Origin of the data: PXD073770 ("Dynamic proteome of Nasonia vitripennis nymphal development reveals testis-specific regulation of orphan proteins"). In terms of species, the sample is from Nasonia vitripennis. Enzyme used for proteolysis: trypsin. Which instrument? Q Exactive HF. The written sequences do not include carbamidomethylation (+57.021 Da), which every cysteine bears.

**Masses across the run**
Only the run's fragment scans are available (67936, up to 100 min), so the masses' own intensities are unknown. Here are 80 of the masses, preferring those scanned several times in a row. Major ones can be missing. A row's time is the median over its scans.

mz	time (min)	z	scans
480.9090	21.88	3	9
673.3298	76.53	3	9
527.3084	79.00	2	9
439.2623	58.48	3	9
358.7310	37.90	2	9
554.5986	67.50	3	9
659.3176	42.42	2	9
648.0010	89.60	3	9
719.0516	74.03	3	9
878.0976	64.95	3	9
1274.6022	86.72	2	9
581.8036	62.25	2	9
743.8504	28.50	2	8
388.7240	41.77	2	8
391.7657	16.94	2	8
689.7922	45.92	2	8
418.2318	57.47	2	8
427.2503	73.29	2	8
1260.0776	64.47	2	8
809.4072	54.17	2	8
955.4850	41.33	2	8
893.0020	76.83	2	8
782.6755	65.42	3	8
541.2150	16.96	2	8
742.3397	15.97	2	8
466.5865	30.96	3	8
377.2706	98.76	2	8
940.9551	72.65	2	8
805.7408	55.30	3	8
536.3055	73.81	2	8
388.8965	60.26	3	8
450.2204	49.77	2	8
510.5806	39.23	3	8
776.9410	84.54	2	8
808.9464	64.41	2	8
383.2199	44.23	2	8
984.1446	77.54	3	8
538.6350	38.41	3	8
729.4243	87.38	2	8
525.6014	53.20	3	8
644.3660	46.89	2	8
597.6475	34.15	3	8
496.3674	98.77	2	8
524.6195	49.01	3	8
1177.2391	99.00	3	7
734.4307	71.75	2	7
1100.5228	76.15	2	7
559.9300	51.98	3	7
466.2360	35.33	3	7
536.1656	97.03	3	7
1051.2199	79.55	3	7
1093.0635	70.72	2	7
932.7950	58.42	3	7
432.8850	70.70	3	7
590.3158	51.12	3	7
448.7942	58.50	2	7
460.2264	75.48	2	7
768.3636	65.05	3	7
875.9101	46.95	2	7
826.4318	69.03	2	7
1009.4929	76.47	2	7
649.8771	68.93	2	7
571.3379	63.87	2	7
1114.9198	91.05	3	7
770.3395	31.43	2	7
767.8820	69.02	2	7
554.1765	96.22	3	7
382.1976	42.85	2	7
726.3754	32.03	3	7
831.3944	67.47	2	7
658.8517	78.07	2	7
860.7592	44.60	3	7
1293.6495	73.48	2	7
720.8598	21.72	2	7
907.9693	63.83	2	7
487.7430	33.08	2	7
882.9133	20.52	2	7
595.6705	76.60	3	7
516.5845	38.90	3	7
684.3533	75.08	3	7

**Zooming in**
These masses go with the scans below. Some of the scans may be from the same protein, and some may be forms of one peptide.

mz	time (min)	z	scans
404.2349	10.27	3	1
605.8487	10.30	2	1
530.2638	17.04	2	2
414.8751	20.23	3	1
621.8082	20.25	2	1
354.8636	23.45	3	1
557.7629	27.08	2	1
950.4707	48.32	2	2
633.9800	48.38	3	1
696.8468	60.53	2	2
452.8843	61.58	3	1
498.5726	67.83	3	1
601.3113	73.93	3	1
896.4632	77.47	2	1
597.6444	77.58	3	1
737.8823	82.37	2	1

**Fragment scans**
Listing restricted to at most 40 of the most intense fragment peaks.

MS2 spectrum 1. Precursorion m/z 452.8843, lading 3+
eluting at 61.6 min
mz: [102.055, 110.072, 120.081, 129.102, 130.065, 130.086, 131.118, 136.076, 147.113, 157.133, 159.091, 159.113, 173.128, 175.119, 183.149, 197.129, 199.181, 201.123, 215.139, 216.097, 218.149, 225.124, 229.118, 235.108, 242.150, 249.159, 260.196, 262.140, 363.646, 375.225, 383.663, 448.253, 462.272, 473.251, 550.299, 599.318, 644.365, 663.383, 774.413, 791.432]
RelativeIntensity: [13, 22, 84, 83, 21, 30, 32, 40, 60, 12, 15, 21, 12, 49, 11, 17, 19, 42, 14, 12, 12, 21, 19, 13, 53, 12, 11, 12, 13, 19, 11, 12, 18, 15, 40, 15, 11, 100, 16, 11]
Labelled peaks: no ion series assigned
Candidate: unassigned

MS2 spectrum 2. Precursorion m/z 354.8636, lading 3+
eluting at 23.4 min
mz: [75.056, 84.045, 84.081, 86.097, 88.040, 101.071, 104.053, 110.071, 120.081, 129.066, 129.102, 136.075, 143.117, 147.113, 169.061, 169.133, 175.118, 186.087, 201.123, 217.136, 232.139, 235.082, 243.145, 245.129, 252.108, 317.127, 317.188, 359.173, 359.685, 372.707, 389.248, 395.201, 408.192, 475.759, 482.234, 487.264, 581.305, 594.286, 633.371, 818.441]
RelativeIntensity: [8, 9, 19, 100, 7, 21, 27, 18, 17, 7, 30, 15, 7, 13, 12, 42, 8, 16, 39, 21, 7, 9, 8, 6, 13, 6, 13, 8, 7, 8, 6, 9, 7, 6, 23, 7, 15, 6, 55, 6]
Labelled peaks: 147.113 y1, 389.248 y3, 633.371 y5, 317.188 y5 2+, 818.441 y7, 245.129 b2, 129.102 y1-H2O, 372.707 y6-NH3 2+, 217.136 a2, 186.087 GQ internal, 243.145 NK internal, 317.127 MGQ internal, 487.264 PFNK internal, 84.045 immonium Q-NH3, 84.081 immonium K-NH3, 86.097 immonium L/I, 101.071 immonium Q, 104.053 immonium M, 120.081 immonium F
Candidate: LMGQPFNKK
Match confidence: high, 99%
Source protein: EF-hand domain-containing protein (100115710, A0A7M7LME7)

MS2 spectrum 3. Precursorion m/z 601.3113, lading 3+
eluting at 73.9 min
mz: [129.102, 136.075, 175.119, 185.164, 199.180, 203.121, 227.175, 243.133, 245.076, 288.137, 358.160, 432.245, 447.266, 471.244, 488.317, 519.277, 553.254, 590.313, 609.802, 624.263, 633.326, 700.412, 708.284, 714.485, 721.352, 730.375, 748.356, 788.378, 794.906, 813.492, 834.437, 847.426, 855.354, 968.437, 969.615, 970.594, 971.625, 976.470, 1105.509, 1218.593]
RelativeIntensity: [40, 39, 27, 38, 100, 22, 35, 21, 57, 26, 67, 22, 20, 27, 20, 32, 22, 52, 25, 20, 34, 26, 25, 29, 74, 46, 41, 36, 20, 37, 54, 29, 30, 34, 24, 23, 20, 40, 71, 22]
Labelled peaks: 175.119 y1, 447.266 y4, 633.326 y6, 748.356 y7, 847.426 y8, 976.470 y9, 1105.509 y10, 553.254 y10 2+, 1218.593 y11, 609.802 y11 2+, 788.378 y14 2+, 227.175 b2, 471.244 b4, 199.180 a2, 358.160 LDE internal
Candidate: ILDELIEEVDADKSGR
Match confidence: high, 99%
Source protein: EF-hand domain-containing protein (100115710, A0A7M7LME7)
Probably mixed in: GHQGPCAFLIMASGLDK (3+), giving 432.245 y4, 519.277 y5, 590.313 y6, 708.284 b7, 721.352 y7, 834.437 y8, 855.354 b8, 968.437 b9

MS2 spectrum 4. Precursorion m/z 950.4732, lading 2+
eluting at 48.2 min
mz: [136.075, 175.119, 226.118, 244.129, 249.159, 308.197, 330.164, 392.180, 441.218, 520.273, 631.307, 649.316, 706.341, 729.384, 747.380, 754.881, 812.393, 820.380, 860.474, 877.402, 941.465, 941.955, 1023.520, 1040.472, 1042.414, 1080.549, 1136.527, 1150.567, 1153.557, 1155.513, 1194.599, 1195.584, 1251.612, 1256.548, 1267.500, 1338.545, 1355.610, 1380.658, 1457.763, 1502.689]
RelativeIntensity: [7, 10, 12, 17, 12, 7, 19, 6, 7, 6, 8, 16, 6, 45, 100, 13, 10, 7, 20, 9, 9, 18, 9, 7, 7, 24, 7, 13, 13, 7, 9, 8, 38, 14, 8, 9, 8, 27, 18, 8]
Labelled peaks: 175.119 y1, 747.380 y6, 860.474 y7, 1023.520 y8, 1080.549 y9, 1194.599 y10, 1251.612 y11, 1380.658 y12, 754.881 y13 2+, 812.393 y14 2+, 392.180 b3, 520.273 b4, 649.316 b5, 706.341 b6, 820.380 b7, 877.402 b8, 1040.472 b9, 1153.557 b10, 631.307 b5-H2O, 1136.527 b10-NH3, 249.159 a2, 941.465 prec-H2O 2+, 941.955 prec-NH3 2+, 244.129 DK internal, 136.075 immonium Y
Candidate: LYDKEGNGYIPTTCLR
Match confidence: fairly high, 90%
Source protein: EF-hand domain-containing protein (100115710, A0A7M7LME7)
Probably mixed in: GKVLFVTINADDADHER (2+), giving 441.218 y3, 1042.414 y9, 1256.548 y11, 1355.610 y12, 1502.689 y13

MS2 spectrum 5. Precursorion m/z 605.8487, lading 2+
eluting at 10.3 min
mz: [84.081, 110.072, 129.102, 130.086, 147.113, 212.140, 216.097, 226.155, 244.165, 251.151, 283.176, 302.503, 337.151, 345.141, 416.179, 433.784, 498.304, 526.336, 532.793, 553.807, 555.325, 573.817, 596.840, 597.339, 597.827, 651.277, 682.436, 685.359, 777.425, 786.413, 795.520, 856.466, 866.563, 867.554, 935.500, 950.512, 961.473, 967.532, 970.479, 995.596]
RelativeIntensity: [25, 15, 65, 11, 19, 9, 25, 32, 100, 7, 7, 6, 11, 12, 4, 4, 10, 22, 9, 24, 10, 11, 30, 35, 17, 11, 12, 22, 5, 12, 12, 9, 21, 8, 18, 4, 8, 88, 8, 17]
Labelled peaks: 147.113 y1, 244.165 y2, 526.336 y5, 682.436 y6, 795.520 y7, 866.563 y8, 433.784 y8 2+, 995.596 y9, 498.304 y9 2+, 555.325 y10 2+, 216.097 b2, 345.141 b3, 416.179 b4, 685.359 b6, 967.532 b9, 532.793 b10 2+, 129.102 y1-H2O, 130.086 y1-NH3, 226.155 y2-H2O, 950.512 b9-NH3, 596.840 prec-H2O 2+, 597.339 prec-NH3 2+, 283.176 PGK internal, 84.081 immonium K-NH3
Candidate: TNEALRPGKPK
Match confidence: high, 99%
Source protein: CRAL-TRIO domain-containing protein (100122839, A0A7M7G9B5)

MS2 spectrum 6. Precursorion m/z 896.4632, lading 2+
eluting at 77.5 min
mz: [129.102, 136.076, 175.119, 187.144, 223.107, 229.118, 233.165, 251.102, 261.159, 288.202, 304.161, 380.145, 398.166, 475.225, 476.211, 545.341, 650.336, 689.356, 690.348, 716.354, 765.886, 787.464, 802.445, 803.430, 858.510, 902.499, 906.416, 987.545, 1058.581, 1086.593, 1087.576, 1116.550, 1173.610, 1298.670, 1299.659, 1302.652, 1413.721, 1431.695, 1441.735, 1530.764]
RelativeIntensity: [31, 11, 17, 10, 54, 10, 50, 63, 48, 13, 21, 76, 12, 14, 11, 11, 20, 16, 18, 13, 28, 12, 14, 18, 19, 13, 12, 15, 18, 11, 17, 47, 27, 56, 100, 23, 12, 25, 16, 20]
Labelled peaks: 175.119 y1, 288.202 y2, 545.341 y4, 787.464 y6, 858.510 y7, 987.545 y8, 1058.581 y9, 1173.610 y10, 1302.652 y11, 1431.695 y12, 716.354 y12 2+, 1530.764 y13, 765.886 y13 2+, 261.159 b2, 233.165 a2
Candidate: FIVEEDAEALEKELR at M+1
Match confidence: high, 99%
Source protein: EF-hand domain-containing protein (100115710, A0A7M7LME7)

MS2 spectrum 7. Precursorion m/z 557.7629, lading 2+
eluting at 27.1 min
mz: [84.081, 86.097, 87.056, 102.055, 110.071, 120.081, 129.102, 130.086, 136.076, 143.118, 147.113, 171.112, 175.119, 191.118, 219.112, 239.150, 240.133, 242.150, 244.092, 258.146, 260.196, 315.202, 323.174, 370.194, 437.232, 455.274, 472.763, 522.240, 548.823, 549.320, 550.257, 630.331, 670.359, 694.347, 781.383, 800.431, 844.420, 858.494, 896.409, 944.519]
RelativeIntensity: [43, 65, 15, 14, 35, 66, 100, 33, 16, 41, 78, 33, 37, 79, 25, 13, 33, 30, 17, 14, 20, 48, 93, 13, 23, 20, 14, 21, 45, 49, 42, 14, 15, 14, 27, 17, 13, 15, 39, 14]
Labelled peaks: 147.113 y1, 694.347 y5, 781.383 y6, 896.409 y7, 522.240 y8 2+, 219.112 b2, 129.102 y1-H2O, 130.086 y1-NH3, 258.146 y2-H2O, 191.118 a2, 84.081 immonium K-NH3, 102.055 immonium E, 120.081 immonium F
Candidate: AFDSFDREK
Match confidence: high, 99%
Source protein: EF-hand domain-containing protein (100115710, A0A7M7LME7)

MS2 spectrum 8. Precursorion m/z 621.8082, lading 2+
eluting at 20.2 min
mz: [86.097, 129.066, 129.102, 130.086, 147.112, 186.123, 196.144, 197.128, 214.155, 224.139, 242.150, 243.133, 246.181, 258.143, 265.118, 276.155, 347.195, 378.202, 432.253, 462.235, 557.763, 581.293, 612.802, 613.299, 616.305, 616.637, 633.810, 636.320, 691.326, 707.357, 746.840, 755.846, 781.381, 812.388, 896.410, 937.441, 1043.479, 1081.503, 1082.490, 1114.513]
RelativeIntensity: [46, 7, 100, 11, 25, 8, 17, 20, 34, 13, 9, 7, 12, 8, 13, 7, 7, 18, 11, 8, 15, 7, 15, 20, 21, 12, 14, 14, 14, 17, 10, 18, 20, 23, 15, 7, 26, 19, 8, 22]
Against scan 7, this peptide measures about 128.09 Da heavier. Shared peaks include scan 7's y1, y6 and y7.
Labelled peaks: 147.112 y1, 276.155 y2, 432.253 y3, 781.381 y6, 896.410 y7, 1043.479 y8, 1114.513 y9, 557.763 y9 2+, 462.235 b4, 129.102 y1-H2O, 130.086 y1-NH3, 258.143 y2-H2O, 612.802 prec-H2O 2+, 613.299 prec-NH3 2+
Candidate: KAFDSFDREK
Match confidence: high, 99%
Source protein: EF-hand domain-containing protein (100115710, A0A7M7LME7)
Probably mixed in: QIIEDGKGSTEASTTAEK (3+), giving 242.150 b2, 636.320 y6, 707.357 y7, 937.441 y9, 1081.503 y11

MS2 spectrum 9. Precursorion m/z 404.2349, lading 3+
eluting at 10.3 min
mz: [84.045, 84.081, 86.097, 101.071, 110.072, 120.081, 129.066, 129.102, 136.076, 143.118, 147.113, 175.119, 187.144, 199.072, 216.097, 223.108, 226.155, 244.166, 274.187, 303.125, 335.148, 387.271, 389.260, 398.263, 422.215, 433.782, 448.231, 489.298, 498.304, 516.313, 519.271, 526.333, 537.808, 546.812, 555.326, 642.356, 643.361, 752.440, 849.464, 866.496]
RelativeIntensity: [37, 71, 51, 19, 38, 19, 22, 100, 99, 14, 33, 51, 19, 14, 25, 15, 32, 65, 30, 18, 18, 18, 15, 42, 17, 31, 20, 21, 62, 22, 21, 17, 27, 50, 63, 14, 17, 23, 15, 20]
The same neutral mass as scan 5, at another charge and at about the same time. Recurring here: scan 5's b2, y1, y2, y5, y8 2+, y9 2+ and y10 2+.
Labelled peaks: 147.113 y1, 244.166 y2, 526.333 y5, 398.263 y7 2+, 433.782 y8 2+, 498.304 y9 2+, 555.326 y10 2+, 216.097 b2, 129.102 y1-H2O, 226.155 y2-H2O, 489.298 y9-H2O 2+, 546.812 y10-NH3 2+, 199.072 b2-NH3, 84.045 immonium E-H2O, 84.081 immonium K-NH3, 86.097 immonium L/I
Candidate: TNEALRPGKPK
Match confidence: high, 99%
Source protein: CRAL-TRIO domain-containing protein (100122839, A0A7M7G9B5)

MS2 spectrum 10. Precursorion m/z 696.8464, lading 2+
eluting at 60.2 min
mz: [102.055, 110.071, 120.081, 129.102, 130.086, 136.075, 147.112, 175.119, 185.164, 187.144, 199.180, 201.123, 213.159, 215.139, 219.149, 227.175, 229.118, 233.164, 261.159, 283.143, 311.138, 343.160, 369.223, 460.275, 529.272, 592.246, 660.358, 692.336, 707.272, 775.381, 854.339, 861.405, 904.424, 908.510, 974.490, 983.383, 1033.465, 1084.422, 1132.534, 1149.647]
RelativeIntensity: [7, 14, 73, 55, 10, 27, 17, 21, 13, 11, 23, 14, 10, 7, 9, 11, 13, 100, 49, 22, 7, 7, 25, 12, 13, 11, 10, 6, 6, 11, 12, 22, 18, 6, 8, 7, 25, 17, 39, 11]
Labelled peaks: 147.112 y1, 460.275 y4, 660.358 y6, 775.381 y7, 904.424 y8, 1033.465 y9, 1132.534 y10, 261.159 b2, 129.102 y1-H2O, 130.086 y1-NH3, 233.164 a2, 185.164 IV-CO internal, 201.123 VE-CO internal, 213.159 IV internal, 229.118 VE internal, 102.055 immonium E, 120.081 immonium F
Candidate: FIVEEDAEALEK
Match confidence: high, 99%
Source protein: EF-hand domain-containing protein (100115710, A0A7M7LME7)

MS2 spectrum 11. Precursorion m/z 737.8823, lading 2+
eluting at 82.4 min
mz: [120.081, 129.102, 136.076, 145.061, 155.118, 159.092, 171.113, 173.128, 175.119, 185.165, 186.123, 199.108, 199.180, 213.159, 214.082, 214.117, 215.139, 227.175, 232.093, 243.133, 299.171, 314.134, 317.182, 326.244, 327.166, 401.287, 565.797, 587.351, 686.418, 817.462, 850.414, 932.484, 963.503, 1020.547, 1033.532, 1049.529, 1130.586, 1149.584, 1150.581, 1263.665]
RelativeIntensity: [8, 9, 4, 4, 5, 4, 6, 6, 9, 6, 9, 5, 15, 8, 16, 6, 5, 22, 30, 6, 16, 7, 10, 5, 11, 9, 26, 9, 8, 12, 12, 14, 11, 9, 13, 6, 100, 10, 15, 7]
Labelled peaks: 175.119 y1, 401.287 y3, 587.351 y5, 686.418 y6, 817.462 y7, 932.484 y8, 1033.532 y9, 1130.586 y10, 565.797 y10 2+, 145.061 b2, 232.093 b3, 214.082 b3-H2O, 327.166 b4-H2O, 171.113 VA internal, 199.108 PT internal, 199.180 IL-CO internal, 227.175 IL internal, 314.134 PTD internal
Candidate: SGSIPTDMVADILR
Match confidence: high, 99%
Source protein: EF-hand domain-containing protein (100115710, A0A7M7LME7)

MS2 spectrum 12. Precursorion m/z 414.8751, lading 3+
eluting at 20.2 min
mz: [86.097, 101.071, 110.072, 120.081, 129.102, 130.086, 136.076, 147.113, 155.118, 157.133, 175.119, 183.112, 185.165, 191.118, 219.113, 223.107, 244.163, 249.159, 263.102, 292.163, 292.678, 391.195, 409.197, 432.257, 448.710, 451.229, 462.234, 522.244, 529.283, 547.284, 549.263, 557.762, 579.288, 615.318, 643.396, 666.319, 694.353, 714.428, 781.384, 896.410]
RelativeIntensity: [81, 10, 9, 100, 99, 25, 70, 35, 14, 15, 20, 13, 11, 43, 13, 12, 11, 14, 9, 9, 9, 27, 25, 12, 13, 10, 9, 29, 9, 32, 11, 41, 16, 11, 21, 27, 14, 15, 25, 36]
Same neutral mass as scan 8, in a different charge state and at about the same time. Recurring here: that scan's b4, y1, y3, y6, y7 and y9 2+.
Labelled peaks: 147.113 y1, 432.257 y3, 547.284 y4, 694.353 y5, 781.384 y6, 391.195 y6 2+, 896.410 y7, 448.710 y7 2+, 522.244 y8 2+, 557.762 y9 2+, 462.234 b4, 549.263 b5, 129.102 y1-H2O, 130.086 y1-NH3, 183.112 b2-NH3, 223.107 b4-NH3 2+, 409.197 prec-NH3 3+, 191.118 AF-CO internal, 219.113 AF internal, 263.102 FD internal, 120.081 immonium F
Candidate: KAFDSFDREK
Match confidence: high, 99%
Source protein: EF-hand domain-containing protein (100115710, A0A7M7LME7)

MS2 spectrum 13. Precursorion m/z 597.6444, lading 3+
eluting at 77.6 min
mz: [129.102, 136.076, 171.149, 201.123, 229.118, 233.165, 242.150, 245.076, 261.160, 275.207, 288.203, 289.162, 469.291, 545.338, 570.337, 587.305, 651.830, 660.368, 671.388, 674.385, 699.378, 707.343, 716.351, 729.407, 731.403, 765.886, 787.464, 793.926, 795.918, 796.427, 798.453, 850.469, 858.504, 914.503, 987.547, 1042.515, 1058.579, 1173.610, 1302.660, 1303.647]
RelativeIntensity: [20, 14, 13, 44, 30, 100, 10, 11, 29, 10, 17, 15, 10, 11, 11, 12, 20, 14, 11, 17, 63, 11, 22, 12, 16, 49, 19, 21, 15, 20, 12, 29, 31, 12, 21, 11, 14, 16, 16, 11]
Relative to scan 10, the neutral mass is about 398.23 Da heavier. Recurring here: that scan's b2. Moved by the same mass: scan 10's y1 to 545.338 (y4 here), y4 to 858.504 (y7 here), y6 to 1058.579 (y9 here), y7 to 1173.610 (y10 here), y8 to 1302.660 (y11 here).
Labelled peaks: 288.203 y2, 545.338 y4, 674.385 y5, 787.464 y6, 858.504 y7, 987.547 y8, 1058.579 y9, 1173.610 y10, 587.305 y10 2+, 1302.660 y11, 651.830 y11 2+, 716.351 y12 2+, 765.886 y13 2+, 261.160 b2, 707.343 y12-H2O 2+, 233.165 a2, 201.123 VE-CO internal, 229.118 VE internal, 245.076 ED internal
Candidate: FIVEEDAEALEKELR
Match confidence: high, 99%
Source protein: EF-hand domain-containing protein (100115710, A0A7M7LME7)

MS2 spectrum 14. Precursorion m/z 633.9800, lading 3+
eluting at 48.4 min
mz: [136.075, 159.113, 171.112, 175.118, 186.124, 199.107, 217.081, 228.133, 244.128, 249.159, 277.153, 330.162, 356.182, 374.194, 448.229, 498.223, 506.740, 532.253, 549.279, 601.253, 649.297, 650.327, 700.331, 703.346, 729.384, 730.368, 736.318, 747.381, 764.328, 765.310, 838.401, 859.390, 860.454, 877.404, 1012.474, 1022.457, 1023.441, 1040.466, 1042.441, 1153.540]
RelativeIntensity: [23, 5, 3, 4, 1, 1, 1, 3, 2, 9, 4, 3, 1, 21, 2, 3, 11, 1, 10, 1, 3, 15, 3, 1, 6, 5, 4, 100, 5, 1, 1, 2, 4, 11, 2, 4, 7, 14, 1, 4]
Same neutral mass as scan 4, in a different charge state and at about the same time. The peaks in common include scan 4's b8, b9, b10, y1, y6 and y7.
Labelled peaks: 175.118 y1, 448.229 y3, 549.279 y4, 650.327 y5, 747.381 y6, 374.194 y6 2+, 860.454 y7, 277.153 b2, 877.404 b8, 1040.466 b9, 1153.540 b10, 532.253 y4-NH3, 859.390 b8-H2O, 1022.457 b9-H2O, 1023.441 b9-NH3, 249.159 a2, 1012.474 a9, 171.112 PT-CO internal, 199.107 PT internal, 244.128 DK internal, 136.075 immonium Y
Candidate: LYDKEGNGYIPTTCLR
Match confidence: high, 99%
Source protein: EF-hand domain-containing protein (100115710, A0A7M7LME7)

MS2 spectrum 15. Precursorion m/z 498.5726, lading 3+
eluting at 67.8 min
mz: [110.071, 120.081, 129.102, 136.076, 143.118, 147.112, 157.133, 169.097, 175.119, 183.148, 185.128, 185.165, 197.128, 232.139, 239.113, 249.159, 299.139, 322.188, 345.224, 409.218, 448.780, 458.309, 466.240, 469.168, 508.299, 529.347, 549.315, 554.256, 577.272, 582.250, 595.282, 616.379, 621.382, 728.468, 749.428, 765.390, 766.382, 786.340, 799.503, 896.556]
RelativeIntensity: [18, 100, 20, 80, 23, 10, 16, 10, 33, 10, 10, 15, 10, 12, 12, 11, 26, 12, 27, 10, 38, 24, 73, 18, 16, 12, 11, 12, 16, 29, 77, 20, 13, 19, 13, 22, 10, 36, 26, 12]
Labelled peaks: 175.119 y1, 322.188 y2, 409.218 y3, 466.240 y4, 595.282 y5, 765.390 y7, 239.113 b2, 469.168 b4, 582.250 b5, 786.340 b7, 577.272 y5-H2O, 554.256 a5, 110.071 immonium H, 120.081 immonium F
Candidate: THDDLFGLEGSFR
Match confidence: high, 99%
Source protein: CRAL-TRIO domain-containing protein (100122839, A0A7M7G9B5)

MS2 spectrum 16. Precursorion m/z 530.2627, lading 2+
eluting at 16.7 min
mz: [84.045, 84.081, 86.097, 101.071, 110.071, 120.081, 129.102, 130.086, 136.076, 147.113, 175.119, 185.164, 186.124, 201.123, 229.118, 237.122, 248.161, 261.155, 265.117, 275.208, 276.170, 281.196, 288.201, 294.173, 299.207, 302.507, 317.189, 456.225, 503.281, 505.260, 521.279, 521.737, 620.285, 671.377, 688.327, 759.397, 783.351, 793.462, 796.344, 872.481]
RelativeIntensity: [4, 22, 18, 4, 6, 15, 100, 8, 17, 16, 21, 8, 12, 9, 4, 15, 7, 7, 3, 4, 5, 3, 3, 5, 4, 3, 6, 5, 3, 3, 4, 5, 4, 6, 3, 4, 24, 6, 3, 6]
Labelled peaks: no ion series assigned
Candidate: unknown

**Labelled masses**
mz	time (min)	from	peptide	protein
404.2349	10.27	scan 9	TNEALRPGKPK	CRAL-TRIO domain-containing protein (A0A7M7G9B5)
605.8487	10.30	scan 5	TNEALRPGKPK	CRAL-TRIO domain-containing protein (A0A7M7G9B5)
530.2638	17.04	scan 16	unlabelled	-
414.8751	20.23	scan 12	KAFDSFDREK	EF-hand domain-containing protein (A0A7M7LME7)
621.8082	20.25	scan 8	KAFDSFDREK	EF-hand domain-containing protein (A0A7M7LME7)
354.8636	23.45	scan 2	LMGQPFNKK	EF-hand domain-containing protein (A0A7M7LME7)
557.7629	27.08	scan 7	AFDSFDREK	EF-hand domain-containing protein (A0A7M7LME7)
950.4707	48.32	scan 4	LYDKEGNGYIPTTCLR	EF-hand domain-containing protein (A0A7M7LME7)
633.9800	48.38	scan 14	LYDKEGNGYIPTTCLR	EF-hand domain-containing protein (A0A7M7LME7)
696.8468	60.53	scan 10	FIVEEDAEALEK	EF-hand domain-containing protein (A0A7M7LME7)
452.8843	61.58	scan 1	unlabelled	-
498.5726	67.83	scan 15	THDDLFGLEGSFR	CRAL-TRIO domain-containing protein (A0A7M7G9B5)
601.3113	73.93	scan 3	ILDELIEEVDADKSGR	EF-hand domain-containing protein (A0A7M7LME7)
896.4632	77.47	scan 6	FIVEEDAEALEKELR at M+1	EF-hand domain-containing protein (A0A7M7LME7)
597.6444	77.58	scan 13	FIVEEDAEALEKELR	EF-hand domain-containing protein (A0A7M7LME7)
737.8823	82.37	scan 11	SGSIPTDMVADILR	EF-hand domain-containing protein (A0A7M7LME7)

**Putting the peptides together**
- Scans 2, 3, 4, 6, 7, 8, 10, 11, 12, 13 and 14: 8 peptides of EF-hand domain-containing protein (100115710, A0A7M7LME7). These scans cover residues 22-70, 83-97 and 102-117 of its 159 residues.
- Scans 5, 9 and 15: 2 peptides of CRAL-TRIO domain-containing protein (100122839, A0A7M7G9B5). These scans cover residues 278-301 of its 306 residues.